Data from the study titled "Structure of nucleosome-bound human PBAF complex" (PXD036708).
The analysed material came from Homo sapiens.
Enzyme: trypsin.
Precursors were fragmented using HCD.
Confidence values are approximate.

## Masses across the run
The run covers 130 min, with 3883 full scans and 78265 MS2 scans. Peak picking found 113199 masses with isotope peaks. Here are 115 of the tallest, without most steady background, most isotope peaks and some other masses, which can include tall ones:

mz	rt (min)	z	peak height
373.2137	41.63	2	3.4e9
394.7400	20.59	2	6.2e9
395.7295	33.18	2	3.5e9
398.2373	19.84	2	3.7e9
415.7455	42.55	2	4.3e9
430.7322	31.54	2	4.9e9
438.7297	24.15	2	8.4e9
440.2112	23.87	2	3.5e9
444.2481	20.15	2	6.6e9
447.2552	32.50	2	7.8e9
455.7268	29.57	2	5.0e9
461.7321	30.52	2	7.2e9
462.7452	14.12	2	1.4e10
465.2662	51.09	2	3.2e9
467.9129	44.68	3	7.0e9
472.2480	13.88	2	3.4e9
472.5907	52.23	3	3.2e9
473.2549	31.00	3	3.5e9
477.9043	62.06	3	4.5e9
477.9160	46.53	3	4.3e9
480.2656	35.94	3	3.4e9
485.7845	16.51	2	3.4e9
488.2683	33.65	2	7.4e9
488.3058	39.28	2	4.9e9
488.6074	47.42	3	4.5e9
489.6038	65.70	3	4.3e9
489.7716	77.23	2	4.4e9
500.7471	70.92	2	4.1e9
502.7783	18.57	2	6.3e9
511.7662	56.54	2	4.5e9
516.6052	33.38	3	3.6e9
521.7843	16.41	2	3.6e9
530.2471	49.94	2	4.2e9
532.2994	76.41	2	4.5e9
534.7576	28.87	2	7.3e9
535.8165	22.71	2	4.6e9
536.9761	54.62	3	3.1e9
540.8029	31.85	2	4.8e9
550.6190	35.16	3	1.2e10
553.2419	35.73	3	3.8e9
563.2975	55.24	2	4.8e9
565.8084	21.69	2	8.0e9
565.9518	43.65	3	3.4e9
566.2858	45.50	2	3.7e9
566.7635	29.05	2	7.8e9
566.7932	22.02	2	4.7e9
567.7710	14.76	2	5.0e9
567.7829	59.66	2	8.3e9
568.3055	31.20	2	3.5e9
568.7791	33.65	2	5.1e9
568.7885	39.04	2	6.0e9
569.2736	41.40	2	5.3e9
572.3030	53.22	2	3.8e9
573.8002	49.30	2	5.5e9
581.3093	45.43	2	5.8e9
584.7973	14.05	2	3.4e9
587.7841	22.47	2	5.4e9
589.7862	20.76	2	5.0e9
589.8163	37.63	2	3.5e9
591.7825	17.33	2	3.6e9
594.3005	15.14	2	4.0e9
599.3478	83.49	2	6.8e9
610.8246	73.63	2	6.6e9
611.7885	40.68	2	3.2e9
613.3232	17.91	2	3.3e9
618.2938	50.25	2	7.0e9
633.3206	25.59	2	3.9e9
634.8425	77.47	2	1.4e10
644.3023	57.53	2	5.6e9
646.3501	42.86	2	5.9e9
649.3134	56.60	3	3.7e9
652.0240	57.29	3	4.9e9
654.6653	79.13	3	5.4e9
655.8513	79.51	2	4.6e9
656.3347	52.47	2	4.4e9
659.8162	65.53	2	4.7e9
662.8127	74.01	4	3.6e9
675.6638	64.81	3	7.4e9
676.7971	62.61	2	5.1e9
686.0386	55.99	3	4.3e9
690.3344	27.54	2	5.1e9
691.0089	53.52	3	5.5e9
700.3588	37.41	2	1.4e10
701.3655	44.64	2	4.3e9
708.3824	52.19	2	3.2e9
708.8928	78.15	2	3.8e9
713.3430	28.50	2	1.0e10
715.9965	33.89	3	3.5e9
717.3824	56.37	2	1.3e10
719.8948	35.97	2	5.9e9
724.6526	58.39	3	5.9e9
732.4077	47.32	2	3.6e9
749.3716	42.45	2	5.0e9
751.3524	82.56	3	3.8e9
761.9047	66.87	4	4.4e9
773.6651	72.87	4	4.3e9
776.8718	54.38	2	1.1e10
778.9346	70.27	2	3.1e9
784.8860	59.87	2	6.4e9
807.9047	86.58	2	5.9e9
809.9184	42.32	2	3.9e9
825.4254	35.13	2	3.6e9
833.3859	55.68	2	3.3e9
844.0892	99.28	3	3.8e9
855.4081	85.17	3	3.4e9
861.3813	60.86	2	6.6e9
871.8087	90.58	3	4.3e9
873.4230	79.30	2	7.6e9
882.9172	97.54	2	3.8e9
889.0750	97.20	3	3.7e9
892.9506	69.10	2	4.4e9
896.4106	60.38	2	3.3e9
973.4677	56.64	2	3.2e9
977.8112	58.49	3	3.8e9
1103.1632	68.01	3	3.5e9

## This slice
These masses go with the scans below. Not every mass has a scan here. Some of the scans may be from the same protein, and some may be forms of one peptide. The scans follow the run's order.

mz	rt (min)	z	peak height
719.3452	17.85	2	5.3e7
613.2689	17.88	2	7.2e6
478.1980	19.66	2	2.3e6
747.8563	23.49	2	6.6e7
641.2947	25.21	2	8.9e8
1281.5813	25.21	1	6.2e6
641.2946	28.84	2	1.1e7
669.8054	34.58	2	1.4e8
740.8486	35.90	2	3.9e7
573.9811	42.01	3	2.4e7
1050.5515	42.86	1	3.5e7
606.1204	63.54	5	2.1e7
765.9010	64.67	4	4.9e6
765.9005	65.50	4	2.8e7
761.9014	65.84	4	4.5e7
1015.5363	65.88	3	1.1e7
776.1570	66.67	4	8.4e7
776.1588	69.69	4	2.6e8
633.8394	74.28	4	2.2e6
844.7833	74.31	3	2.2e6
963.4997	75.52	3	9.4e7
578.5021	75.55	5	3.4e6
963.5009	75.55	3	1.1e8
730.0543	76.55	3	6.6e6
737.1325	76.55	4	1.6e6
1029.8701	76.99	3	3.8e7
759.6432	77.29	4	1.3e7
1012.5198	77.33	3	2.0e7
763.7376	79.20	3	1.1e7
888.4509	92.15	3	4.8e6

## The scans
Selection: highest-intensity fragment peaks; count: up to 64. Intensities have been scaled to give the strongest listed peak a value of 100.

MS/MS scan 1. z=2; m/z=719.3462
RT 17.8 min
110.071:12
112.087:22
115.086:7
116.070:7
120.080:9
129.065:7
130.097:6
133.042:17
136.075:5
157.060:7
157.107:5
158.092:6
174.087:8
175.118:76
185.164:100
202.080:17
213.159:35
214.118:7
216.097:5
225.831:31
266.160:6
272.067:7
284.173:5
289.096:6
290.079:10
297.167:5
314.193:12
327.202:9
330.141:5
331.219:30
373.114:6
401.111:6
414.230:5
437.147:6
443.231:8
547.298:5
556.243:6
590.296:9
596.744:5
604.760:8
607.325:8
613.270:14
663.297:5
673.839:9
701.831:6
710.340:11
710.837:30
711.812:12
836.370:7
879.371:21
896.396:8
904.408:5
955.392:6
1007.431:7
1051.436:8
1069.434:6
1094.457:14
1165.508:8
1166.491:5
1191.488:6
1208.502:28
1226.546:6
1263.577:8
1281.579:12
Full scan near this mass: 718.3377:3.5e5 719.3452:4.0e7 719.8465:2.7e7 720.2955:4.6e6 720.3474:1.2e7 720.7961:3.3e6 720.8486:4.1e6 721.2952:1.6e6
Labelled peaks:
* 175.118 = y1
* 331.219 = y2
* 607.325 = y4
* 896.396 = y6
* 556.243 = y8++
* 613.270 = y9++
* 213.159 = b2
* 327.202 = b3
* 414.230 = b4
* 1263.577 = b10
* 157.107 = y1-H2O
* 158.092 = y1-NH3
* 314.193 = y2-NH3
* 443.231 = y3-NH3
* 590.296 = y4-NH3
* 879.371 = y6-NH3
* 1007.431 = y7-NH3
* 1094.457 = y8-NH3
* 1208.502 = y9-NH3
* 604.760 = y9-NH3++
* 185.164 = a2
* 710.340 = parent-H2O++
* 710.837 = parent-NH3++
* 174.087 = NS-CO internal
* 202.080 = NS internal
* 214.118 = VN internal
* 216.097 = SQ internal
* 272.067 = C(cam)E-H2O internal
* 289.096 = QC(cam) internal
* 290.079 = C(cam)E internal
* 330.141 = NSQ internal
* 437.147 = C(cam)EF internal
* 112.087 = imm R-NH3
* 120.080 = imm F
* 133.042 = imm C(cam)
Best hit: LVNSQC(cam)EFERR (confident, 99%)
From: Bromodomain-containing protein 7 (BRD7, Q9NPI1)

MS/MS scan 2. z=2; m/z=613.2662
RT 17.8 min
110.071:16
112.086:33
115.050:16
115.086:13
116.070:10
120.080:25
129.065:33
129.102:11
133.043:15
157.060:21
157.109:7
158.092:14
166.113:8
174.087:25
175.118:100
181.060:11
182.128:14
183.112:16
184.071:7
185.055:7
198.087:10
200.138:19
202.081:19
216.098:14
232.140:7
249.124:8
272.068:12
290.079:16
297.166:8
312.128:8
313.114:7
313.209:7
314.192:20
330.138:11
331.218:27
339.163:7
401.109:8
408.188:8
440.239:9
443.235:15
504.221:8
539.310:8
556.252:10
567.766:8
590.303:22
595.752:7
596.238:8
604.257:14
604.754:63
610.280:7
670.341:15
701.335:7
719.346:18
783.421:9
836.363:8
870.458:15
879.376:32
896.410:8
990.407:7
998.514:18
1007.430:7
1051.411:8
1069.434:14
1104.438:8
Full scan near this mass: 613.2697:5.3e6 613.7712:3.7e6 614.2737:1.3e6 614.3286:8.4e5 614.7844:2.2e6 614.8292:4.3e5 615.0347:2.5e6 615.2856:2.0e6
Relative to scan 1, this peptide measures about 212.16 Da lighter. The peaks in common include that scan's y1, y2, y6 and y8++. Shifted by that mass: scan 1's b10 to 1051.411 (b8 here).
Labelled peaks:
* 175.118 = y1
* 331.218 = y2
* 896.410 = y6
* 556.252 = y8++
* 202.081 = b2
* 330.138 = b3
* 1051.411 = b8
* 157.109 = y1-H2O
* 158.092 = y1-NH3
* 313.209 = y2-H2O
* 314.192 = y2-NH3
* 443.235 = y3-NH3
* 590.303 = y4-NH3
* 719.346 = y5-NH3
* 879.376 = y6-NH3
* 1007.430 = y7-NH3
* 504.221 = y7-NH3++
* 184.071 = b2-H2O
* 185.055 = b2-NH3
* 312.128 = b3-H2O
* 313.114 = b3-NH3
* 174.087 = a2
* 604.257 = parent-H2O++
* 604.754 = parent-NH3++
* 198.087 = SQ-H2O internal
* 216.098 = SQ internal
* 272.068 = C(cam)E-H2O internal
* 290.079 = C(cam)E internal
* 112.086 = imm R-NH3
* 120.080 = imm F
* 133.043 = imm C(cam)
Best hit: NSQC(cam)EFERR (probable, 90%)
From: Bromodomain-containing protein 7 (BRD7, Q9NPI1)

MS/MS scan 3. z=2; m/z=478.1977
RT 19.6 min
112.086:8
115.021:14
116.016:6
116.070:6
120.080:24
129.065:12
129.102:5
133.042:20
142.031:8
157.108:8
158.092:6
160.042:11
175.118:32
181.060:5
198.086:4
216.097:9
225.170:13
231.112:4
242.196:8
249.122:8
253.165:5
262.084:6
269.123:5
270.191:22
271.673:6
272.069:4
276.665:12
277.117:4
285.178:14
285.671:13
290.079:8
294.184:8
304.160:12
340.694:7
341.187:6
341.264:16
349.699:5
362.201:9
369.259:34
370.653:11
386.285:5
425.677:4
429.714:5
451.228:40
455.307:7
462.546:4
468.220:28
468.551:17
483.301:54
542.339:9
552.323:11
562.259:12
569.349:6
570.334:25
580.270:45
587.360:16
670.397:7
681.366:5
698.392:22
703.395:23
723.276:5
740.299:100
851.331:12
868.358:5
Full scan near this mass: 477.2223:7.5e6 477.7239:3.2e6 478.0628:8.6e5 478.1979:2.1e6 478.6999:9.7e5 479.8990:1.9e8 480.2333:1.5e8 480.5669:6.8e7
Labelled peaks:
* 175.118 = y1
* 304.160 = y2
* 451.228 = y3
* 580.270 = y4
* 740.299 = y5
* 370.653 = y5++
* 868.358 = y6
* 216.097 = b2
* 157.108 = y1-H2O
* 158.092 = y1-NH3
* 562.259 = y4-H2O
* 723.276 = y5-NH3
* 851.331 = y6-NH3
* 425.677 = y6-H2O++
* 198.086 = b2-H2O
* 112.086 = imm R-NH3
* 120.080 = imm F
* 133.042 = imm C(cam)
Best hit: SQC(cam)EFER (confident, 99%)
From: Bromodomain-containing protein 7 (BRD7, Q9NPI1)

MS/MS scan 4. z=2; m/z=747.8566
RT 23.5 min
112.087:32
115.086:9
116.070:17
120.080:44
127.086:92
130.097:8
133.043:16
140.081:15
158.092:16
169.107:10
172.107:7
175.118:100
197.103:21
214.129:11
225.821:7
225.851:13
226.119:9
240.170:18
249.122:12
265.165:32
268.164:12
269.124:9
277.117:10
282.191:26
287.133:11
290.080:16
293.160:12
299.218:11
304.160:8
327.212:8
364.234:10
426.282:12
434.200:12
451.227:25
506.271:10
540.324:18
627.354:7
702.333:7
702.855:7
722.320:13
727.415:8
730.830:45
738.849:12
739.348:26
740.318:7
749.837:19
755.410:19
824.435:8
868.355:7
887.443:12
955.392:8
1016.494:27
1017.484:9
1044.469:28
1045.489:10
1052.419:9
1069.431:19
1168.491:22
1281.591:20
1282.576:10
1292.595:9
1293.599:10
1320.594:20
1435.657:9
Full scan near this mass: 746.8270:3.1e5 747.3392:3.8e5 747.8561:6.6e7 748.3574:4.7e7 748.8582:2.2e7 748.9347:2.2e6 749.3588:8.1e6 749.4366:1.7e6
Compared with scan 3, this peptide measures about 539.32 Da heavier. Recurring here: that scan's y1, y2, y3 and y6. Shifted by that mass: scan 3's b2 to 755.410 (b6 here).
Labelled peaks:
* 175.118 = y1
* 304.160 = y2
* 451.227 = y3
* 868.355 = y6
* 955.392 = y7
* 1069.431 = y8
* 1168.491 = y9
* 1281.591 = y10
* 214.129 = b1
* 327.212 = b2
* 426.282 = b3
* 540.324 = b4
* 627.354 = b5
* 755.410 = b6
* 1044.469 = b8
* 1320.594 = b10
* 158.092 = y1-NH3
* 287.133 = y2-NH3
* 434.200 = y3-NH3
* 1052.419 = y8-NH3
* 299.218 = a2
* 727.415 = a6
* 1016.494 = a8
* 1292.595 = a10
* 738.849 = parent-H2O++
* 739.348 = parent-NH3++
* 249.122 = EF-CO internal
* 277.117 = EF internal
* 290.080 = C(cam)E internal
* 112.087 = imm R-NH3
* 120.080 = imm F
* 133.043 = imm C(cam)
* 1293.599 = a10 iso1
Best hit: (cam)-RLVNSQC(cam)EFER (probable, 90%)
From: Bromodomain-containing protein 7 (BRD7, Q9NPI1)

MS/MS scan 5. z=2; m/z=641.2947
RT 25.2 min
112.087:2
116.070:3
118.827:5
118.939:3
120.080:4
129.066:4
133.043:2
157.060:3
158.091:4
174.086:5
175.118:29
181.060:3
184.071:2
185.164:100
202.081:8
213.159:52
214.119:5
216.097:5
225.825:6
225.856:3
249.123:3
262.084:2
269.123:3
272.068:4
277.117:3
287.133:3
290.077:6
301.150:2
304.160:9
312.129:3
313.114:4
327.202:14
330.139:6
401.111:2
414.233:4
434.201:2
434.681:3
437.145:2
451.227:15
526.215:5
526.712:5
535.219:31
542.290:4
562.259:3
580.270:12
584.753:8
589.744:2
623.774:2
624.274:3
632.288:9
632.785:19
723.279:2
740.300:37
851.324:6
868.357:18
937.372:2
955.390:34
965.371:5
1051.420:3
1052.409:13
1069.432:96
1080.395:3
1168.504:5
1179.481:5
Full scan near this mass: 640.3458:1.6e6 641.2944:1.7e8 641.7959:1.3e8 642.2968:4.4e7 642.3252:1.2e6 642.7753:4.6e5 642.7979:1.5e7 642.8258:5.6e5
Against scan 1, the neutral mass is about 156.10 Da lighter. The peaks in common include that scan's b2, b3, b4 and y1. Moved by the same mass, divided by the ion's charge: that scan's y4 to 451.227 (y3 here), y6 to 740.300 (y5 here), y9++ to 535.219 (y8++ here).
Labelled peaks:
* 175.118 = y1
* 304.160 = y2
* 451.227 = y3
* 580.270 = y4
* 740.300 = y5
* 868.357 = y6
* 434.681 = y6++
* 955.390 = y7
* 1069.432 = y8
* 535.219 = y8++
* 1168.504 = y9
* 584.753 = y9++
* 213.159 = b2
* 327.202 = b3
* 414.233 = b4
* 542.290 = b5
* 158.091 = y1-NH3
* 287.133 = y2-NH3
* 434.201 = y3-NH3
* 562.259 = y4-H2O
* 723.279 = y5-NH3
* 851.324 = y6-NH3
* 937.372 = y7-H2O
* 1051.420 = y8-H2O
* 1052.409 = y8-NH3
* 526.215 = y8-H2O++
* 526.712 = y8-NH3++
* 185.164 = a2
* 632.288 = parent-H2O++
* 632.785 = parent-NH3++
* 174.086 = NS-CO internal
* 184.071 = NS-H2O internal
* 202.081 = NS internal
* 214.119 = VN internal
* 216.097 = SQ internal
* 249.123 = EF-CO internal
* 262.084 = C(cam)E-CO internal
* 272.068 = C(cam)E-H2O internal
* 277.117 = EF internal
* 290.077 = C(cam)E internal
* 301.150 = VNS internal
* 312.129 = NSQ-H2O internal
* 330.139 = NSQ internal
* 437.145 = C(cam)EF internal
* 112.087 = imm R-NH3
* 120.080 = imm F
* 133.043 = imm C(cam)
Best hit: LVNSQC(cam)EFER (confident, 99%)
From: Bromodomain-containing protein 7 (BRD7, Q9NPI1)

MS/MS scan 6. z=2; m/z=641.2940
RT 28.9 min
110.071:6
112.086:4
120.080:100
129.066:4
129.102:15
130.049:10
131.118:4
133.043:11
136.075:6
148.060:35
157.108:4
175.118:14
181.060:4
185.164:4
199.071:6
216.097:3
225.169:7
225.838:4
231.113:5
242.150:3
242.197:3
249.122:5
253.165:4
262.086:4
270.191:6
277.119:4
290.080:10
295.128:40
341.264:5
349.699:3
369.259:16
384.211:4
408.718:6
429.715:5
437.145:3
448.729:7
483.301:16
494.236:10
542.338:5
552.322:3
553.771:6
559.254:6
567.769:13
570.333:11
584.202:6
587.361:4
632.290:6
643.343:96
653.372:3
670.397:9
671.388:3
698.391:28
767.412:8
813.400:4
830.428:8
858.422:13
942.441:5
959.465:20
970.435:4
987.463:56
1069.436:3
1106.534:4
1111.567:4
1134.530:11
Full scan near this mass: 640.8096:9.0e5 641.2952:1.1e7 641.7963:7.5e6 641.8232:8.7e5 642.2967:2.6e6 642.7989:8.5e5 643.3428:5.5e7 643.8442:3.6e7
Labelled peaks:
* 148.060 = y1
* 295.128 = y2
* 584.202 = y4
* 270.191 = b2
* 369.259 = b3
* 483.301 = b4
* 570.333 = b5
* 698.391 = b6
* 349.699 = b6++
* 858.422 = b7
* 429.715 = b7++
* 987.463 = b8
* 494.236 = b8++
* 1134.530 = b9
* 567.769 = b9++
* 130.049 = y1-H2O
* 277.119 = y2-H2O
* 253.165 = b2-NH3
* 552.322 = b5-H2O
* 970.435 = b8-NH3
* 559.254 = b9-NH3++
* 242.197 = a2
* 341.264 = a3
* 542.338 = a5
* 670.397 = a6
* 830.428 = a7
* 959.465 = a8
* 1106.534 = a9
* 632.290 = parent-H2O++
* 216.097 = SQ internal
* 262.086 = C(cam)E-CO internal
* 290.080 = C(cam)E internal
* 437.145 = C(cam)EF internal
* 112.086 = imm R-NH3
* 120.080 = imm F
* 133.043 = imm C(cam)
Best hit: RLVNSQC(cam)EFE (confident, 99%)
From: Bromodomain-containing protein 7 (BRD7, Q9NPI1)

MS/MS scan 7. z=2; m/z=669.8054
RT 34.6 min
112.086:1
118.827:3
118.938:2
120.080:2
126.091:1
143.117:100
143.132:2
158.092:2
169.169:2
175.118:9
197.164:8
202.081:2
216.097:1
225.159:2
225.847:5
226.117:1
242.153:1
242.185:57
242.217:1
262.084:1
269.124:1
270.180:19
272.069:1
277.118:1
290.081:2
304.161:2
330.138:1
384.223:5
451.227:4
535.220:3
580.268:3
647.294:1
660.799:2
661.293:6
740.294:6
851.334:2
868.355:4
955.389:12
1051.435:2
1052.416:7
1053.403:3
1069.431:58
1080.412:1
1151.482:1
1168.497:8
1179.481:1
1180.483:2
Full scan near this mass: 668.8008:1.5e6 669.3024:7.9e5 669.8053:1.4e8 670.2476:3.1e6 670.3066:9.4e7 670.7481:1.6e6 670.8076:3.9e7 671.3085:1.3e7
Against scan 5, this peptide measures about 57.02 Da heavier. Recurring here: that scan's y3, y4, y5, y6, y7, y8, y8++ and y9. Shifted by that mass: scan 5's b2 to 270.180, b3 to 384.223.
Labelled peaks:
* 175.118 = y1
* 304.161 = y2
* 451.227 = y3
* 580.268 = y4
* 740.294 = y5
* 868.355 = y6
* 955.389 = y7
* 1069.431 = y8
* 535.220 = y8++
* 1168.497 = y9
* 270.180 = b2
* 384.223 = b3
* 158.092 = y1-NH3
* 851.334 = y6-NH3
* 1052.416 = y8-NH3
* 1151.482 = y9-NH3
* 143.117 = a1
* 242.185 = a2
* 660.799 = parent-H2O++
* 661.293 = parent-NH3++
* 202.081 = NS internal
* 216.097 = SQ internal
* 262.084 = C(cam)E-CO internal
* 272.069 = C(cam)E-H2O internal
* 277.118 = EF internal
* 290.081 = C(cam)E internal
* 330.138 = NSQ internal
* 112.086 = imm R-NH3
* 120.080 = imm F
Best hit: (cam)-LVNSQC(cam)EFER (likely, 70%)
From: Bromodomain-containing protein 7 (BRD7, Q9NPI1), if the peptide is right

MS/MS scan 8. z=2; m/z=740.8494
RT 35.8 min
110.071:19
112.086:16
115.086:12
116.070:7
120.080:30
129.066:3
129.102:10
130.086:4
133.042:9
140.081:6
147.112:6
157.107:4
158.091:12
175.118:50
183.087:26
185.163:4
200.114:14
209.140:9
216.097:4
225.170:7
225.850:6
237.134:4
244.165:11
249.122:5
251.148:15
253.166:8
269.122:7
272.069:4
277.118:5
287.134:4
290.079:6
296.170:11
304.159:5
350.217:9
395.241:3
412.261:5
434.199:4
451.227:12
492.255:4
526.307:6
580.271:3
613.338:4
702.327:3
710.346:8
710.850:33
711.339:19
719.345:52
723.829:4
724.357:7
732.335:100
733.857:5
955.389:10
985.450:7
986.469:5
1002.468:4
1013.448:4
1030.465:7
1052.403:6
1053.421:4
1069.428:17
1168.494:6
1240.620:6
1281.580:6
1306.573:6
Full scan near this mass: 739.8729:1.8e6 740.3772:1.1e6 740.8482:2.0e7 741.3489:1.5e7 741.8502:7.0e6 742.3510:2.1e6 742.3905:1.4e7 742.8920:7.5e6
Against scan 4, the neutral mass is about 14.01 Da lighter. The peaks in common include scan 4's y1, y2, y3, y7, y8, y9 and y10. Shifted by that mass: scan 4's b1 to 200.114, b3 to 412.261, b4 to 526.307, b5 to 613.338, b8 to 1030.465.
Labelled peaks:
* 175.118 = y1
* 304.159 = y2
* 451.227 = y3
* 580.271 = y4
* 955.389 = y7
* 1069.428 = y8
* 1168.494 = y9
* 1281.580 = y10
* 200.114 = b1
* 412.261 = b3
* 526.307 = b4
* 613.338 = b5
* 1030.465 = b8
* 1306.573 = b10
* 157.107 = y1-H2O
* 158.091 = y1-NH3
* 287.134 = y2-NH3
* 434.199 = y3-NH3
* 1052.403 = y8-NH3
* 296.170 = b2-NH3
* 395.241 = b3-NH3
* 1013.448 = b8-NH3
* 1002.468 = a8
* 732.335 = parent-NH3++
* 216.097 = SQ internal
* 249.122 = EF-CO internal
* 272.069 = C(cam)E-H2O internal
* 277.118 = EF internal
* 290.079 = C(cam)E internal
* 112.086 = imm R-NH3
* 120.080 = imm F
* 133.042 = imm C(cam)
Best hit: (carb)-RLVNSQC(cam)EFER (probable, 90%)
From: Bromodomain-containing protein 7 (BRD7, Q9NPI1)

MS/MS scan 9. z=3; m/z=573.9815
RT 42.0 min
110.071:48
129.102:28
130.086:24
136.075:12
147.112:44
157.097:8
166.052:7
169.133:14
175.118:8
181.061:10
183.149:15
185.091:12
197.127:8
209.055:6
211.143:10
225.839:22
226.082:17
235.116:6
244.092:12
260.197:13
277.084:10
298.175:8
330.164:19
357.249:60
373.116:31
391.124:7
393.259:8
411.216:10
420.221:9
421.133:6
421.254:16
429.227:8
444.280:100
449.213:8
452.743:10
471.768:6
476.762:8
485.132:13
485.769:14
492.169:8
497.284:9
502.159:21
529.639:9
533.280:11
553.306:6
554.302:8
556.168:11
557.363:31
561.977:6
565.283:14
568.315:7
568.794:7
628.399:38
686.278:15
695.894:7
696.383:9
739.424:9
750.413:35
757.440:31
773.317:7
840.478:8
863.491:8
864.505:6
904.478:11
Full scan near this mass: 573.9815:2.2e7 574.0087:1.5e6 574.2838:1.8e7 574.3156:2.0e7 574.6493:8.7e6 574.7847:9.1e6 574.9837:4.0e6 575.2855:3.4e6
Labelled peaks:
* 330.164 = y3
* 750.413 = y7
* 863.491 = y8
* 497.284 = b4
* 554.302 = b5
* 429.227 = b8++
* 485.769 = b9++
* 695.894 = b13++
* 449.213 = y4-H2O
* 420.221 = b8-H2O++
* 476.762 = b9-H2O++
* 568.315 = parent-NH3+++
* 110.071 = imm H
Best hit: RKPDGTTTLGLLHPVD (likely, 75%)
From: Bromodomain-containing protein 7 (BRD7, Q9NPI1), if the peptide is right

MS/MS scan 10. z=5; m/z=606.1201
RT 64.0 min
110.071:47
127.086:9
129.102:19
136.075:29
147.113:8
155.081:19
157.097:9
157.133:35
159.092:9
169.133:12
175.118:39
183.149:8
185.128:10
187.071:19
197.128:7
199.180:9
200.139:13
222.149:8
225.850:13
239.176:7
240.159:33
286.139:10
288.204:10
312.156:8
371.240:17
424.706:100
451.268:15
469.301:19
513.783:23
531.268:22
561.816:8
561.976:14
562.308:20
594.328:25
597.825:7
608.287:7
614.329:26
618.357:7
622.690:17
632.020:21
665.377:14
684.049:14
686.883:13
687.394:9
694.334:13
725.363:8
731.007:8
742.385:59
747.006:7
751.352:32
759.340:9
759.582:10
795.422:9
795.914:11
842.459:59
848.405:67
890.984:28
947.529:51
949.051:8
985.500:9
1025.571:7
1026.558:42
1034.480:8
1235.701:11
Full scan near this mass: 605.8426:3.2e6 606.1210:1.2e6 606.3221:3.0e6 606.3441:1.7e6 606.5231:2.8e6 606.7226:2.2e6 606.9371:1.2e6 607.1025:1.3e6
Labelled peaks:
* 175.118 = y1
* 371.240 = y3
* 531.268 = y4
* 694.334 = y5
* 751.352 = y6
* 848.405 = y7
* 424.706 = y7++
* 561.816 = b11++
* 1235.701 = b12
* 618.357 = b12++
* 686.883 = b13++
* 842.459 = b16++
* 561.976 = b16+++
* 890.984 = b17++
* 594.328 = b17+++
* 947.529 = b18++
* 632.020 = b18+++
* 1025.571 = b20++
* 684.049 = b20+++
* 127.086 = PG-CO internal
* 129.102 = VG-CO internal
* 155.081 = PG internal
* 157.097 = VG internal
* 169.133 = PV-CO internal
* 187.071 = GE internal
* 197.128 = PV internal
* 286.139 = VGE internal
* 312.156 = PVD internal
* 110.071 = imm H
* 136.075 = imm Y
* 562.308 = b16+++ iso1
Best hit: RKPD(-h2o)GTTTLGLLHPVDPIVGEPGYC(cam)PVR (unlikely, 25%) or RKPDGTTT(-h2o)LGLLHPVDPIVGEPGYC(cam)PVR (unlikely, 20%) or RKPDGT(-h2o)TTLGLLHPVDPIVGEPGYC(cam)PVR (unlikely, 20%) or RKPDGTT(-h2o)TLGLLHPVDPIVGEPGYC(cam)PVR (unlikely, 20%)
From: Bromodomain-containing protein 7 (BRD7, Q9NPI1)

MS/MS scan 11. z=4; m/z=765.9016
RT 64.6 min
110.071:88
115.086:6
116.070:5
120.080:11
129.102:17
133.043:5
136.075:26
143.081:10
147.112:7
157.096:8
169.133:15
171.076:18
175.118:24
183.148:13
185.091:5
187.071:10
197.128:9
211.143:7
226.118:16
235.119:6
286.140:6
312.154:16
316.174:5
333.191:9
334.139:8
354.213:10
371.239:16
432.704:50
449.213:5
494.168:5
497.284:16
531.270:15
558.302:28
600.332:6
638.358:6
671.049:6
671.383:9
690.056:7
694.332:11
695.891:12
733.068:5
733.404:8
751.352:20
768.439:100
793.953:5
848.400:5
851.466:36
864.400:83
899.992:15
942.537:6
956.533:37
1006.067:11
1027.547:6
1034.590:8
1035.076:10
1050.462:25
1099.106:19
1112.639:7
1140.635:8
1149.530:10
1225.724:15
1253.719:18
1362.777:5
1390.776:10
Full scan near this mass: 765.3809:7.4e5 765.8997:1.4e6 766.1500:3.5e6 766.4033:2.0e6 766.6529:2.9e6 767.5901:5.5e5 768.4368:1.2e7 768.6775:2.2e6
Labelled peaks:
* 175.118 = y1
* 371.239 = y3
* 531.270 = y4
* 694.332 = y5
* 751.352 = y6
* 864.400 = y7
* 432.704 = y7++
* 1050.462 = y9
* 1149.530 = y10
* 497.284 = b4
* 1027.547 = b10
* 1140.635 = b11
* 1253.719 = b12
* 1390.776 = b13
* 695.891 = b13++
* 793.953 = b15++
* 851.466 = b16++
* 899.992 = b17++
* 600.332 = b17+++
* 956.533 = b18++
* 1006.067 = b19++
* 671.049 = b19+++
* 690.056 = b20+++
* 1099.106 = b21++
* 733.068 = b21+++
* 354.213 = y3-NH3
* 1112.639 = a11
* 1225.724 = a12
* 1362.777 = a13
* 129.102 = VG-CO internal
* 143.081 = P(ox)G-CO internal
* 157.096 = VG internal
* 169.133 = PV-CO internal
* 171.076 = P(ox)G internal
* 183.148 = PI-CO internal
* 187.071 = GE internal
* 197.128 = PV internal
* 211.143 = PI internal
* 235.119 = HP internal
* 286.140 = VGE internal
* 312.154 = PVD internal
* 334.139 = P(ox)GY internal
* 449.213 = HPVD internal
* 494.168 = P(ox)GYC(cam) internal
* 110.071 = imm H
* 133.043 = imm C(cam)
* 136.075 = imm Y
* 671.383 = b19+++ iso1
* 733.404 = b21+++ iso1
Best hit: RKPDGTTTLGLLHPVDPIVGEP(ox)GYC(cam)PVR (probable, 90%)
From: Bromodomain-containing protein 7 (BRD7, Q9NPI1)

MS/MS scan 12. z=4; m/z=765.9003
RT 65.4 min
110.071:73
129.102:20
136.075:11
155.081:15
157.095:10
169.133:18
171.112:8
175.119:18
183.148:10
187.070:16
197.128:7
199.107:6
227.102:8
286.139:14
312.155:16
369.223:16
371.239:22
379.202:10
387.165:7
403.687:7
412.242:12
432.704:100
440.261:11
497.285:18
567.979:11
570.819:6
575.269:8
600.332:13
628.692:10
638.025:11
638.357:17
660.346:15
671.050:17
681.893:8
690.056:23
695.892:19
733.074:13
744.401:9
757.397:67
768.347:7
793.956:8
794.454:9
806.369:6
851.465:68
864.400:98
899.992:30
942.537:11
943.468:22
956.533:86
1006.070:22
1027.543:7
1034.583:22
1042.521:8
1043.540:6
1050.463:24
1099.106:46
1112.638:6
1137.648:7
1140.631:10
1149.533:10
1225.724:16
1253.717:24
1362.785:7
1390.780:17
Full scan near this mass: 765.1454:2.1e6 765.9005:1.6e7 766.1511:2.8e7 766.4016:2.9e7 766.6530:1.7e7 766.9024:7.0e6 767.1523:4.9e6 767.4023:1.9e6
Labelled peaks:
* 175.119 = y1
* 371.239 = y3
* 864.400 = y7
* 432.704 = y7++
* 1050.463 = y9
* 1149.533 = y10
* 575.269 = y10++
* 497.285 = b4
* 1027.543 = b10
* 1140.631 = b11
* 570.819 = b11++
* 1253.717 = b12
* 1390.780 = b13
* 695.892 = b13++
* 793.956 = b15++
* 851.465 = b16++
* 567.979 = b16+++
* 899.992 = b17++
* 600.332 = b17+++
* 956.533 = b18++
* 638.025 = b18+++
* 1006.070 = b19++
* 671.050 = b19+++
* 1034.583 = b20++
* 690.056 = b20+++
* 1099.106 = b21++
* 733.074 = b21+++
* 1112.638 = a11
* 1225.724 = a12
* 1362.785 = a13
* 129.102 = VG-CO internal
* 157.095 = VG internal
* 169.133 = PV-CO internal
* 171.112 = LG internal
* 187.070 = GE internal
* 197.128 = PV internal
* 286.139 = VGE internal
* 312.155 = PVD internal
* 110.071 = imm H
* 136.075 = imm Y
* 638.357 = b18+++ iso1
* 794.454 = b15++ iso1
Best hit: RKPDGTTTLGLLHPVDPIVGEP(ox)GYC(cam)PVR (possible, 40%)
From: Bromodomain-containing protein 7 (BRD7, Q9NPI1), if the peptide is right

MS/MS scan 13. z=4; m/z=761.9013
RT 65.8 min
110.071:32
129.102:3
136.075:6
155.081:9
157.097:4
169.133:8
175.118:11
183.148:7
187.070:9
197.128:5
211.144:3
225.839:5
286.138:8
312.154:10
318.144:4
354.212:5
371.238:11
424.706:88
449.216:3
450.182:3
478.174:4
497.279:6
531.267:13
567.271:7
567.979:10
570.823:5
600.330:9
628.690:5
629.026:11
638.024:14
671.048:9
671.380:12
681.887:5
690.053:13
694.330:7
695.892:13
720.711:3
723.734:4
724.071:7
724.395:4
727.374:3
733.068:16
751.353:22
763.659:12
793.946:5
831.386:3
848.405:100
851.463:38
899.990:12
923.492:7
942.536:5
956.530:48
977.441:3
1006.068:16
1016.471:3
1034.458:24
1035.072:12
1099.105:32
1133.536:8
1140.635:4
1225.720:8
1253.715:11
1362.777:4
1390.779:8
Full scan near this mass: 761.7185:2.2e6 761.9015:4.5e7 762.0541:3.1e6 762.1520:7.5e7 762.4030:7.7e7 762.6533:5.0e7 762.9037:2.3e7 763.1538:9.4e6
Against scan 11, the neutral mass is about 16.00 Da lighter. Recurring here: scan 11's b20+++, b21++, b21+++, y1, y3, y4, y5 and y6. Shifted by that mass, divided by the ion's charge: that scan's y7 to 848.405, y7++ to 424.706, y9 to 1034.458, y10 to 1133.536.
Labelled peaks:
* 175.118 = y1
* 371.238 = y3
* 531.267 = y4
* 694.330 = y5
* 751.353 = y6
* 848.405 = y7
* 424.706 = y7++
* 977.441 = y8
* 1034.458 = y9
* 1133.536 = y10
* 567.271 = y10++
* 497.279 = b4
* 1140.635 = b11
* 570.823 = b11++
* 1253.715 = b12
* 1390.779 = b13
* 695.892 = b13++
* 793.946 = b15++
* 851.463 = b16++
* 567.979 = b16+++
* 899.990 = b17++
* 600.330 = b17+++
* 956.530 = b18++
* 638.024 = b18+++
* 1006.068 = b19++
* 671.048 = b19+++
* 690.053 = b20+++
* 1099.105 = b21++
* 733.068 = b21+++
* 354.212 = y3-NH3
* 831.386 = y7-NH3
* 1225.720 = a12
* 1362.777 = a13
* 129.102 = VG-CO internal
* 155.081 = PG internal
* 157.097 = VG internal
* 169.133 = PV-CO internal
* 183.148 = PI-CO internal
* 187.070 = GE internal
* 197.128 = PV internal
* 211.144 = PI internal
* 286.138 = VGE internal
* 312.154 = PVD internal
* 318.144 = PGY internal
* 449.216 = HPVD internal
* 478.174 = PGYC(cam) internal
* 110.071 = imm H
* 136.075 = imm Y
* 671.380 = b19+++ iso1
Best hit: RKPDGTTTLGLLHPVDPIVGEPGYC(cam)PVR (confident, 99%)
From: Bromodomain-containing protein 7 (BRD7, Q9NPI1)

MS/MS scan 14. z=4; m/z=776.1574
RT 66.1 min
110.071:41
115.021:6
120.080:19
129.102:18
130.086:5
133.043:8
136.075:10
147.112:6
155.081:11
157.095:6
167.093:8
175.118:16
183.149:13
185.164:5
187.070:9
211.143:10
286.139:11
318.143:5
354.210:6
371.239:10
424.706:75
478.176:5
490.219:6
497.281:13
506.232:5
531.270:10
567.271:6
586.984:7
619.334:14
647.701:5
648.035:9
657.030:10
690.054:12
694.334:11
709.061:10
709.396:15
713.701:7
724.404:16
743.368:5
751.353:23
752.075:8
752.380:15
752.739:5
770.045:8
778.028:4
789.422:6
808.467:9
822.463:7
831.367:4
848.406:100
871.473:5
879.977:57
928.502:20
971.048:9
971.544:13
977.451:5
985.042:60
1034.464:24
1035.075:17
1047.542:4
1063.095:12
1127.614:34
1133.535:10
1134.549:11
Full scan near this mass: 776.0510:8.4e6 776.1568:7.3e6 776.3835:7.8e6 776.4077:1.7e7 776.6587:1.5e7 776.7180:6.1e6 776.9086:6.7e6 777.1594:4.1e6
Relative to scan 13, this peptide measures about 57.02 Da heavier. Shared peaks include that scan's y5, y6, y7, y7++, y8, y9, y10 and y10++. Shifted by that mass, divided by the ion's charge: scan 13's b13++ to 724.404, b15++ to 822.463, b16++ to 879.977, b16+++ to 586.984, b17++ to 928.502.
Labelled peaks:
* 175.118 = y1
* 371.239 = y3
* 531.270 = y4
* 694.334 = y5
* 751.353 = y6
* 848.406 = y7
* 424.706 = y7++
* 977.451 = y8
* 1034.464 = y9
* 1133.535 = y10
* 567.271 = y10++
* 497.281 = b4
* 724.404 = b13++
* 822.463 = b15++
* 879.977 = b16++
* 586.984 = b16+++
* 928.502 = b17++
* 619.334 = b17+++
* 985.042 = b18++
* 657.030 = b18+++
* 690.054 = b19+++
* 1063.095 = b20++
* 709.061 = b20+++
* 1127.614 = b21++
* 752.075 = b21+++
* 354.210 = y3-NH3
* 129.102 = VG-CO internal
* 155.081 = PG internal
* 157.095 = VG internal
* 183.149 = PI-CO internal
* 187.070 = GE internal
* 211.143 = PI internal
* 286.139 = VGE internal
* 318.143 = PGY internal
* 478.176 = PGYC(cam) internal
* 506.232 = H(cam)PVD internal
* 110.071 = imm H
* 133.043 = imm C(cam)
* 136.075 = imm Y
* 709.396 = b20+++ iso1
Best hit: RKPDGTTTLGLLH(cam)PVDPIVGEPGYC(cam)PVR (possible, 50%) or RK(cam)PDGTTTLGLLHPVDPIVGEPGYC(cam)PVR (unlikely, 10%)
From: Bromodomain-containing protein 7 (BRD7, Q9NPI1), if the peptide is right

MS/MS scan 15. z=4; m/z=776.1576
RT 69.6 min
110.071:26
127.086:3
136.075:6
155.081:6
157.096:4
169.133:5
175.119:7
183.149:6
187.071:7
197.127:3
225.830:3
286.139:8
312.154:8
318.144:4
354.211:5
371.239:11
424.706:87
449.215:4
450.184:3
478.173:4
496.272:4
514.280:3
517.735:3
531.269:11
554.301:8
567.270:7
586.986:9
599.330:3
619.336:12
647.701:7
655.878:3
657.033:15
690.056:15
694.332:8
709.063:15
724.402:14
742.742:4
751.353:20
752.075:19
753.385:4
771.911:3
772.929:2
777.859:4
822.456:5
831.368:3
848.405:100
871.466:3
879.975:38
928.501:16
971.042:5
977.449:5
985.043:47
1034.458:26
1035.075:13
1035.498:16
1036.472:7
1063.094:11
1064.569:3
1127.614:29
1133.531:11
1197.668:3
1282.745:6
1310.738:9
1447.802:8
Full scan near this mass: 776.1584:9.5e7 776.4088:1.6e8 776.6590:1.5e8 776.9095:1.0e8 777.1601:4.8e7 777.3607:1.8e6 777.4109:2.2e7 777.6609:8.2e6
Labelled peaks:
* 175.119 = y1
* 371.239 = y3
* 531.269 = y4
* 694.332 = y5
* 751.353 = y6
* 848.405 = y7
* 424.706 = y7++
* 977.449 = y8
* 1034.458 = y9
* 517.735 = y9++
* 1133.531 = y10
* 567.270 = y10++
* 554.301 = b4
* 514.280 = b9++
* 1197.668 = b11
* 599.330 = b11++
* 1310.738 = b12
* 655.878 = b12++
* 1447.802 = b13
* 724.402 = b13++
* 772.929 = b14++
* 822.456 = b15++
* 879.975 = b16++
* 586.986 = b16+++
* 928.501 = b17++
* 619.336 = b17+++
* 985.043 = b18++
* 657.033 = b18+++
* 690.056 = b19+++
* 1063.094 = b20++
* 709.063 = b20+++
* 1127.614 = b21++
* 752.075 = b21+++
* 354.211 = y3-NH3
* 871.466 = b16-NH3++
* 1282.745 = a12
* 127.086 = PG-CO internal
* 155.081 = PG internal
* 157.096 = VG internal
* 169.133 = PV-CO internal
* 187.071 = GE internal
* 197.127 = PV internal
* 286.139 = VGE internal
* 312.154 = PVD internal
* 318.144 = PGY internal
* 449.215 = HPVD internal
* 478.173 = PGYC(cam) internal
* 496.272 = PIVGE internal
* 110.071 = imm H
* 136.075 = imm Y
Best hit: RK(cam)PDGTTTLGLLHPVDPIVGEPGYC(cam)PVR (possible, 40%) or (cam)-RKPDGTTTLGLLHPVDPIVGEPGYC(cam)PVR (unlikely, 15%) or RKPD(cam)GTTTLGLLHPVDPIVGEPGYC(cam)PVR (unlikely, 5%)
From: Bromodomain-containing protein 7 (BRD7, Q9NPI1), if the peptide is right

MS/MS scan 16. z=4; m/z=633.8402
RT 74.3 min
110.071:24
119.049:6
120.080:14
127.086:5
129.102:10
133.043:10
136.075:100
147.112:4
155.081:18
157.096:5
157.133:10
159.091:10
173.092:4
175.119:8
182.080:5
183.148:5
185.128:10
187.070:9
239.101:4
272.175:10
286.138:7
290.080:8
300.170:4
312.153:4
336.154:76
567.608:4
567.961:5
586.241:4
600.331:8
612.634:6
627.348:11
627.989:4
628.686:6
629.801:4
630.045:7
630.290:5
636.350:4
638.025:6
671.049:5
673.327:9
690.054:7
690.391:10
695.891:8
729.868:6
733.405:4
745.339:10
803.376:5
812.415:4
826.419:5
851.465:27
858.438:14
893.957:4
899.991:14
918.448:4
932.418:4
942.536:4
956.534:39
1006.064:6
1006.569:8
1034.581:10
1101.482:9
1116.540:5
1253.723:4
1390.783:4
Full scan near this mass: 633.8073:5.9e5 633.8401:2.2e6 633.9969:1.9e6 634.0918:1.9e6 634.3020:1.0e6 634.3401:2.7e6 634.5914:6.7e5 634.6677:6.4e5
Relative to scan 13, the neutral mass is about 512.24 Da lighter. Shared peaks include scan 13's b16++, b17++, b17+++, b18++, b18+++, b19++, b19+++ and b20+++. Moved by the same mass: that scan's y5 to 182.080 (y1 here), y6 to 239.101 (y2 here), y7 to 336.154 (y3 here).
Labelled peaks:
* 182.080 = y1
* 239.101 = y2
* 336.154 = y3
* 1253.723 = b12
* 1390.783 = b13
* 695.891 = b13++
* 851.465 = b16++
* 899.991 = b17++
* 600.331 = b17+++
* 956.534 = b18++
* 638.025 = b18+++
* 1006.064 = b19++
* 671.049 = b19+++
* 1034.581 = b20++
* 690.054 = b20+++
* 127.086 = PG-CO internal
* 129.102 = VG-CO internal
* 155.081 = PG internal
* 157.096 = VG internal
* 187.070 = GE internal
* 286.138 = VGE internal
* 312.153 = PVD internal
* 110.071 = imm H
* 136.075 = imm Y
* 690.391 = b20+++ iso1
* 1006.569 = b19++ iso1
Best hit: RKPDGTTTLGLLHPVDPIVGEPGY (probable, 90%)
From: Bromodomain-containing protein 7 (BRD7, Q9NPI1)

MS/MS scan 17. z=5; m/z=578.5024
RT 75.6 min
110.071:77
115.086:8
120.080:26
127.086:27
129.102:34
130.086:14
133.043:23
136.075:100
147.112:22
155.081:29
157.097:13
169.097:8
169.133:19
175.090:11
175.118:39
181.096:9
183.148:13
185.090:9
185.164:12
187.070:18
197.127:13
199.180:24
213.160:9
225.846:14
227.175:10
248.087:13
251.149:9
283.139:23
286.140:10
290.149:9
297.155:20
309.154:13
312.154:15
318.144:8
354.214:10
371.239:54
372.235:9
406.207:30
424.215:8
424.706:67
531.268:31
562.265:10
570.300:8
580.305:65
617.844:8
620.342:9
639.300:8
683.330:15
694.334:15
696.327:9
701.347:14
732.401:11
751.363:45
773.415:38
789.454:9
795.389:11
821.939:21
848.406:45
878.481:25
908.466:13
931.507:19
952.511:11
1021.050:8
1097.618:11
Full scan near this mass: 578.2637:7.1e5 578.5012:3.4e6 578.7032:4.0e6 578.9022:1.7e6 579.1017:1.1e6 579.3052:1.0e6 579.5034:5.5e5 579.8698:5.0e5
Relative to scan 13, the neutral mass is about 156.10 Da lighter. Shared peaks include scan 13's y1, y3, y4, y5, y6, y7 and y7++. Shifted by that mass, divided by the ion's charge: that scan's b12 to 1097.618 (b11 here), b13++ to 617.844 (b12++ here), b16++ to 773.415 (b15++ here), b17++ to 821.939 (b16++ here), b18++ to 878.481 (b17++ here).
Labelled peaks:
* 175.118 = y1
* 371.239 = y3
* 531.268 = y4
* 694.334 = y5
* 751.363 = y6
* 848.406 = y7
* 424.706 = y7++
* 701.347 = b7
* 1097.618 = b11
* 617.844 = b12++
* 773.415 = b15++
* 821.939 = b16++
* 878.481 = b17++
* 1021.050 = b20++
* 732.401 = b22+++
* 354.214 = y3-NH3
* 683.330 = b7-H2O
* 127.086 = PG-CO internal
* 129.102 = VG-CO internal
* 155.081 = PG internal
* 157.097 = VG internal
* 169.133 = PV-CO internal
* 185.164 = IV-CO internal
* 187.070 = GE internal
* 197.127 = PV internal
* 199.180 = LL-CO internal
* 213.160 = IV internal
* 227.175 = LL internal
* 251.149 = LH internal
* 286.140 = VGE internal
* 312.154 = PVD internal
* 318.144 = PGY internal
* 110.071 = imm H
* 133.043 = imm C(cam)
* 136.075 = imm Y
Best hit: KPDGTTTLGLLHPVDPIVGEPGYC(cam)PVR (probable, 90%)
From: Bromodomain-containing protein 7 (BRD7, Q9NPI1)

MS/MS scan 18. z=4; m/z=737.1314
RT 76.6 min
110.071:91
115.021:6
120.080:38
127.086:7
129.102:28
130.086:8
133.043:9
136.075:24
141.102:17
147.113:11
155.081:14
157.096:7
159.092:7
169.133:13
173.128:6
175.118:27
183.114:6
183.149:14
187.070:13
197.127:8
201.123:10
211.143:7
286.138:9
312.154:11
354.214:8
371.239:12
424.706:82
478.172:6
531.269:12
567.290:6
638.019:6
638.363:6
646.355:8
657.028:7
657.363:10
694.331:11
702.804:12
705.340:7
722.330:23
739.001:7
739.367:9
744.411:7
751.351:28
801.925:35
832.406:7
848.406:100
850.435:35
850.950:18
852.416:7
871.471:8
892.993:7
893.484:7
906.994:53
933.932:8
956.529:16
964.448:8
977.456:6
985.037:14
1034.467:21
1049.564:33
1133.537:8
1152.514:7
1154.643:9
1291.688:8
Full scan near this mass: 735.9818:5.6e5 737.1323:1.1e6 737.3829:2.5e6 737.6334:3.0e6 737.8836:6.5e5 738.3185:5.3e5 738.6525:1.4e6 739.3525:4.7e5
Labelled peaks:
* 175.118 = y1
* 371.239 = y3
* 531.269 = y4
* 694.331 = y5
* 751.351 = y6
* 848.406 = y7
* 424.706 = y7++
* 977.456 = y8
* 1034.467 = y9
* 1133.537 = y10
* 1154.643 = b11
* 1291.688 = b12
* 646.355 = b12++
* 744.411 = b14++
* 801.925 = b15++
* 906.994 = b17++
* 956.529 = b18++
* 638.019 = b18+++
* 985.037 = b19++
* 657.028 = b19+++
* 1049.564 = b20++
* 354.214 = y3-NH3
* 127.086 = PG-CO internal
* 129.102 = VG-CO internal
* 155.081 = PG internal
* 157.096 = VG internal
* 169.133 = PV-CO internal
* 183.149 = PI-CO internal
* 187.070 = GE internal
* 197.127 = PV internal
* 211.143 = PI internal
* 286.138 = VGE internal
* 312.154 = PVD internal
* 478.172 = PGYC(cam) internal
* 110.071 = imm H
* 133.043 = imm C(cam)
* 136.075 = imm Y
* 657.363 = b19+++ iso1
Best hit: KPD(cam)GTTTLGLLHPVDPIVGEPGYC(cam)PVR (unlikely, 15%) or KPDGTTTLGLLH(cam)PVDPIVGEPGYC(cam)PVR (unlikely, 10%)
From: Bromodomain-containing protein 7 (BRD7, Q9NPI1), if the peptide is right

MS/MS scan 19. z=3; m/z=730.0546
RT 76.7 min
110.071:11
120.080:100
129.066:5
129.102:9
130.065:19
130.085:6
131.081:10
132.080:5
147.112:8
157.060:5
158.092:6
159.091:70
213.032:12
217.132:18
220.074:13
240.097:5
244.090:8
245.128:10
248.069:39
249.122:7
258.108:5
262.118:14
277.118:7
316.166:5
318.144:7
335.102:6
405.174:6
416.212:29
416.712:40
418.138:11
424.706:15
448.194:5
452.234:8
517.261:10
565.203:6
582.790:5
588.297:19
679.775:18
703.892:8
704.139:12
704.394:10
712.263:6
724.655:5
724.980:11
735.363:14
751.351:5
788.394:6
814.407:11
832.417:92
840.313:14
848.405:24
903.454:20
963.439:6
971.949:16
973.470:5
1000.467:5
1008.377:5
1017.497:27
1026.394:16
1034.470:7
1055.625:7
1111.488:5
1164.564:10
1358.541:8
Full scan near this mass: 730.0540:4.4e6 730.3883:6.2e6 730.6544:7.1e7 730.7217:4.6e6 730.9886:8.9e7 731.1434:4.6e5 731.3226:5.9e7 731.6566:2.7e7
Against scan 17, the neutral mass is about 700.33 Da lighter. Shared peaks include that scan's y6, y7 and y7++.
Labelled peaks:
* 751.351 = y6
* 848.405 = y7
* 424.706 = y7++
* 1034.470 = y9
* 1055.625 = b10
* 158.092 = y1-NH3
* 110.071 = imm H
Best hit: LGLLHPVDPIVGEPGYC(cam)PVR (possible, 60%)
From: Bromodomain-containing protein 7 (BRD7, Q9NPI1), if the peptide is right

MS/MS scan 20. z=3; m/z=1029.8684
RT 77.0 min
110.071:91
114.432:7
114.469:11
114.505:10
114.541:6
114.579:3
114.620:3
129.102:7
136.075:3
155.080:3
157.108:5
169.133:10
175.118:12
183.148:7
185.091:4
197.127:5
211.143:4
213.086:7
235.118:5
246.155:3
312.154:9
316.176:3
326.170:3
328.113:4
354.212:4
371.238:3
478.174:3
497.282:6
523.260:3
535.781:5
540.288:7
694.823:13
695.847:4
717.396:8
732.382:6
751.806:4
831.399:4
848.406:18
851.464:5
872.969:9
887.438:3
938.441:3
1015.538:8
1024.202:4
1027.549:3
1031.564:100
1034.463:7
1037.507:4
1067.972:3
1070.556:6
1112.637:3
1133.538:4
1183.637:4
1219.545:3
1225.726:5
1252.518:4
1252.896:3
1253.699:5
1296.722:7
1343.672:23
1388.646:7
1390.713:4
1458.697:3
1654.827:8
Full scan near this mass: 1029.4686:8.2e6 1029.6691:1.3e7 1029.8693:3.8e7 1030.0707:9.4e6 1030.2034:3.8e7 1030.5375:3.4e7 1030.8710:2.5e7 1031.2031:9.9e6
Labelled peaks:
* 175.118 = y1
* 371.238 = y3
* 848.406 = y7
* 1034.463 = y9
* 1133.538 = y10
* 1343.672 = y12
* 1458.697 = y13
* 1654.827 = y15
* 540.288 = b4
* 1070.556 = b10
* 535.781 = b10++
* 1183.637 = b11
* 1296.722 = b12
* 717.396 = b13++
* 872.969 = b16++
* 157.108 = y1-H2O
* 354.212 = y3-NH3
* 887.438 = y16-H2O++
* 523.260 = b4-NH3
* 1024.202 = parent-NH3+++
* 155.080 = PG internal
* 169.133 = PV-CO internal
* 183.148 = PI-CO internal
* 185.091 = PD-CO internal
* 197.127 = PV internal
* 211.143 = PI internal
* 213.086 = PD internal
* 235.118 = HP internal
* 312.154 = PVD internal
* 326.170 = DPI internal
* 478.174 = PGYC(cam) internal
* 110.071 = imm H
* 136.075 = imm Y
Best hit: (carb)-RKPDGTTTLGLLHPVDPIVGEPGYC(cam)PVR (unlikely, 35%)
From: Bromodomain-containing protein 7 (BRD7, Q9NPI1), if the peptide is right

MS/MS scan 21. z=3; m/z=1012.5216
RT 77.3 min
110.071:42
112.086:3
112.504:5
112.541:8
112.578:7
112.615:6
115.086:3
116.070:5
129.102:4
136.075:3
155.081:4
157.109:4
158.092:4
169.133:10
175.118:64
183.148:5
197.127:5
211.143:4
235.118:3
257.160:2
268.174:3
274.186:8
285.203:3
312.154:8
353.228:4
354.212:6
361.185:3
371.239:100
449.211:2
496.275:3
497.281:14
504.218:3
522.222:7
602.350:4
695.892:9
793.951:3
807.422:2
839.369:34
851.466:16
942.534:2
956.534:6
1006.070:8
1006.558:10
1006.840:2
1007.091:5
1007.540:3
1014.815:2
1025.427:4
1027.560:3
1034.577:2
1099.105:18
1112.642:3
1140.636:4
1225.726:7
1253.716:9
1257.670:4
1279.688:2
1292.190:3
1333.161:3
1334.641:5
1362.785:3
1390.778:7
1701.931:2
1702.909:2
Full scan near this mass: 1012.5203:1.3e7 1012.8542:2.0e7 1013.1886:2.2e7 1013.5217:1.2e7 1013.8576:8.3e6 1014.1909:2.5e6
Relative to scan 13, this peptide measures about 9.03 Da lighter. The peaks in common include that scan's b13++, b15++, b16++, b18++, b19++, b21++, y1 and y3. Moved by the same mass: that scan's y7 to 839.369, y9 to 1025.427.
Labelled peaks:
* 175.118 = y1
* 274.186 = y2
* 371.239 = y3
* 839.369 = y7
* 1025.427 = y9
* 1334.641 = y12
* 285.203 = b2
* 497.281 = b4
* 1027.560 = b10
* 1140.636 = b11
* 1253.716 = b12
* 1390.778 = b13
* 695.892 = b13++
* 793.951 = b15++
* 1701.931 = b16
* 851.466 = b16++
* 956.534 = b18++
* 1006.070 = b19++
* 1034.577 = b20++
* 1099.105 = b21++
* 1257.670 = b24++
* 1333.161 = b25++
* 157.109 = y1-H2O
* 158.092 = y1-NH3
* 257.160 = y2-NH3
* 353.228 = y3-H2O
* 354.212 = y3-NH3
* 504.218 = y9-H2O++
* 268.174 = b2-NH3
* 1112.642 = a11
* 1225.726 = a12
* 1362.785 = a13
* 1006.840 = parent-NH3+++
* 155.081 = PG internal
* 169.133 = PV-CO internal
* 183.148 = PI-CO internal
* 197.127 = PV internal
* 211.143 = PI internal
* 235.118 = HP internal
* 312.154 = PVD internal
* 449.211 = HPVD internal
* 496.275 = PIVGE internal
* 110.071 = imm H
* 112.086 = imm R-NH3
* 136.075 = imm Y
Best hit: RKPDGTTTLGLLHPVDPIVGEPGYC(triox)PVR (probable, 90%)
From: Bromodomain-containing protein 7 (BRD7, Q9NPI1)

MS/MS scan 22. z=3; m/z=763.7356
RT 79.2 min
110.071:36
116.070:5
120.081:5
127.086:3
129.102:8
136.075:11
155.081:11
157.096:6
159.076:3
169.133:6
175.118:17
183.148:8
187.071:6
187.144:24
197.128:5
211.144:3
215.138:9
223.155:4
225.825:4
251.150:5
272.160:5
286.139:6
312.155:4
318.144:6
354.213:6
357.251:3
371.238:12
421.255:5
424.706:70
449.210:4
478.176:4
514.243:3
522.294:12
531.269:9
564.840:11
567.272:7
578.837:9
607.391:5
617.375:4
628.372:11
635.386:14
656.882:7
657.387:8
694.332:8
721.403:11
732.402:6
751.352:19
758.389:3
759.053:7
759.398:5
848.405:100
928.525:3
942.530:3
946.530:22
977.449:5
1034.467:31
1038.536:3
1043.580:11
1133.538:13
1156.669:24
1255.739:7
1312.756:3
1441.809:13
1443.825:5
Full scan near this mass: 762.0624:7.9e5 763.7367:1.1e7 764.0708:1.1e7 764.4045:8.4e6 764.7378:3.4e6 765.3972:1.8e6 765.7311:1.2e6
Compared with scan 17, the neutral mass is about 599.29 Da lighter. Shared peaks include scan 17's y1, y3, y4, y5, y6, y7 and y7++. Shifted by that mass, divided by the ion's charge: that scan's b16++ to 522.294 (b10++ here), b17++ to 578.837 (b11++ here), b20++ to 721.403 (b14++ here).
Labelled peaks:
* 175.118 = y1
* 371.238 = y3
* 531.269 = y4
* 694.332 = y5
* 751.352 = y6
* 848.405 = y7
* 424.706 = y7++
* 977.449 = y8
* 1034.467 = y9
* 1133.538 = y10
* 567.272 = y10++
* 215.138 = b2
* 272.160 = b3
* 635.386 = b6
* 946.530 = b9
* 1043.580 = b10
* 522.294 = b10++
* 1156.669 = b11
* 578.837 = b11++
* 1255.739 = b12
* 628.372 = b12++
* 1312.756 = b13
* 656.882 = b13++
* 1441.809 = b14
* 721.403 = b14++
* 354.213 = y3-NH3
* 514.243 = y4-NH3
* 197.128 = b2-H2O
* 617.375 = b6-H2O
* 928.525 = b9-H2O
* 187.144 = a2
* 607.391 = a6
* 127.086 = PG-CO internal
* 129.102 = VG-CO internal
* 155.081 = PG internal
* 157.096 = VG internal
* 159.076 = GE-CO internal
* 183.148 = PI-CO internal
* 187.071 = GE internal
* 211.144 = PI internal
* 223.155 = LH-CO internal
* 251.150 = LH internal
* 286.139 = VGE internal
* 312.155 = PVD internal
* 318.144 = PGY internal
* 421.255 = GLLH internal
* 449.210 = HPVD internal
* 478.176 = PGYC(cam) internal
* 110.071 = imm H
* 136.075 = imm Y
* 657.387 = b13++ iso1
Best hit: TLGLLHPVDPIVGEPGYC(cam)PVR (confident, 99%)
From: Bromodomain-containing protein 7 (BRD7, Q9NPI1)

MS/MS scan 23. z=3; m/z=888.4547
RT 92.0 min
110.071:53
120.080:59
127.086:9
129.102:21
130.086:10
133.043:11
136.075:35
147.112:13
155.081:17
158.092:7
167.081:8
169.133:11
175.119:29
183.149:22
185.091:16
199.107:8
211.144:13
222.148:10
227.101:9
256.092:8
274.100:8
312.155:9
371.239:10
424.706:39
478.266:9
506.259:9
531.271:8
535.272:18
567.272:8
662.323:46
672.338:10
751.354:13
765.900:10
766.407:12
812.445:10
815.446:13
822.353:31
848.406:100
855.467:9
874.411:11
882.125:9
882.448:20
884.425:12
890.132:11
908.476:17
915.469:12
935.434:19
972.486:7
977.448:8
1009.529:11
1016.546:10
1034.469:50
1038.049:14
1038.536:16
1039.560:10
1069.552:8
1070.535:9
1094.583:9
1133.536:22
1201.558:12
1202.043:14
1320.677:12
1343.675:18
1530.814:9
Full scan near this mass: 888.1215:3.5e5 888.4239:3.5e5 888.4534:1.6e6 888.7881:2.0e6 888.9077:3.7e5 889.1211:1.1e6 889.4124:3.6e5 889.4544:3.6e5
Compared with scan 17, the neutral mass is about 225.13 Da lighter. Recurring here: scan 17's y1, y3, y4, y6, y7 and y7++. Moved by the same mass, divided by the ion's charge: that scan's b20++ to 908.476 (b18++ here).
Labelled peaks:
* 175.119 = y1
* 371.239 = y3
* 531.271 = y4
* 751.354 = y6
* 848.406 = y7
* 424.706 = y7++
* 977.448 = y8
* 1034.469 = y9
* 1133.536 = y10
* 567.272 = y10++
* 1343.675 = y12
* 672.338 = y12++
* 1094.583 = y20++
* 274.100 = b3
* 1009.529 = b10
* 1320.677 = b13
* 1530.814 = b15
* 815.446 = b16++
* 908.476 = b18++
* 158.092 = y1-NH3
* 256.092 = b3-H2O
* 882.448 = parent-H2O+++
* 127.086 = PG-CO internal
* 155.081 = PG internal
* 183.149 = PI-CO internal
* 199.107 = EP-CO internal
* 211.144 = PI internal
* 227.101 = EP internal
* 312.155 = PVD internal
* 110.071 = imm H
* 133.043 = imm C(cam)
* 136.075 = imm Y
Best hit: DGTTTLGLLHPVDPIVGEPGYC(cam)PVR (confident, 99%)
From: Bromodomain-containing protein 7 (BRD7, Q9NPI1)

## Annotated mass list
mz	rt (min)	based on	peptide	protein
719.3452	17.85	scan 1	LVNSQC(cam)EFERR	BRD7
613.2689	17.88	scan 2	NSQC(cam)EFERR	BRD7
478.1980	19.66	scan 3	SQC(cam)EFER	BRD7
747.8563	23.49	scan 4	(cam)-RLVNSQC(cam)EFER	BRD7
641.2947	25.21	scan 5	LVNSQC(cam)EFER	BRD7
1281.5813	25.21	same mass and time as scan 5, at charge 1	LVNSQC(cam)EFER	BRD7
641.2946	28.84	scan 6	RLVNSQC(cam)EFE	BRD7
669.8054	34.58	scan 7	(cam)-LVNSQC(cam)EFER (uncertain)	BRD7, if the peptide is right
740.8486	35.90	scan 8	(carb)-RLVNSQC(cam)EFER	BRD7
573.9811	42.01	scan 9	RKPDGTTTLGLLHPVD (uncertain)	BRD7, if the peptide is right
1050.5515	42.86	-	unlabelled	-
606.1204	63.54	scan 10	RKPD(-h2o)GTTTLGLLHPVDPIVGEPGYC(cam)PVR (site uncertain)	BRD7
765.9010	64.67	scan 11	RKPDGTTTLGLLHPVDPIVGEP(ox)GYC(cam)PVR	BRD7
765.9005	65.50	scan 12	RKPDGTTTLGLLHPVDPIVGEP(ox)GYC(cam)PVR (only a guess)	BRD7, if the peptide is right
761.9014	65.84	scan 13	RKPDGTTTLGLLHPVDPIVGEPGYC(cam)PVR	BRD7
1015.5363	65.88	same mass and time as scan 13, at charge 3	RKPDGTTTLGLLHPVDPIVGEPGYC(cam)PVR	BRD7
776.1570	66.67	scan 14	RKPDGTTTLGLLH(cam)PVDPIVGEPGYC(cam)PVR (uncertain)	BRD7, if the peptide is right
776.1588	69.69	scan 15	RK(cam)PDGTTTLGLLHPVDPIVGEPGYC(cam)PVR (only a guess)	BRD7, if the peptide is right
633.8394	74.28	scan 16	RKPDGTTTLGLLHPVDPIVGEPGY	BRD7
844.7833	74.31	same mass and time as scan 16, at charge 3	RKPDGTTTLGLLHPVDPIVGEPGY	BRD7
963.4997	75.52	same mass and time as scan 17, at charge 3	KPDGTTTLGLLHPVDPIVGEPGYC(cam)PVR	BRD7
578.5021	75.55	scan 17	KPDGTTTLGLLHPVDPIVGEPGYC(cam)PVR	BRD7
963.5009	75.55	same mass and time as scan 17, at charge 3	KPDGTTTLGLLHPVDPIVGEPGYC(cam)PVR	BRD7
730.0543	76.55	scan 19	LGLLHPVDPIVGEPGYC(cam)PVR (uncertain)	BRD7, if the peptide is right
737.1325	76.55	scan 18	KPD(cam)GTTTLGLLHPVDPIVGEPGYC(cam)PVR (only a guess)	BRD7, if the peptide is right
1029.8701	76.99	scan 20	(carb)-RKPDGTTTLGLLHPVDPIVGEPGYC(cam)PVR (only a guess)	BRD7, if the peptide is right
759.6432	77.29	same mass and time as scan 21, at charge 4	RKPDGTTTLGLLHPVDPIVGEPGYC(triox)PVR	BRD7
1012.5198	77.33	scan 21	RKPDGTTTLGLLHPVDPIVGEPGYC(triox)PVR	BRD7
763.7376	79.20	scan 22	TLGLLHPVDPIVGEPGYC(cam)PVR	BRD7
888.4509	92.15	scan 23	DGTTTLGLLHPVDPIVGEPGYC(cam)PVR	BRD7

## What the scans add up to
- Scans 1, 2, 3, 4, 5, 6, 8, 10, 11, 13, 16, 17, 21, 22 and 23: 11 peptides of Bromodomain-containing protein 7 (BRD7, Q9NPI1). These scans cover residues 332-370 of its 651 residues. Scans 7, 9, 12, 14, 15, 18, 19 and 20 may belong here too.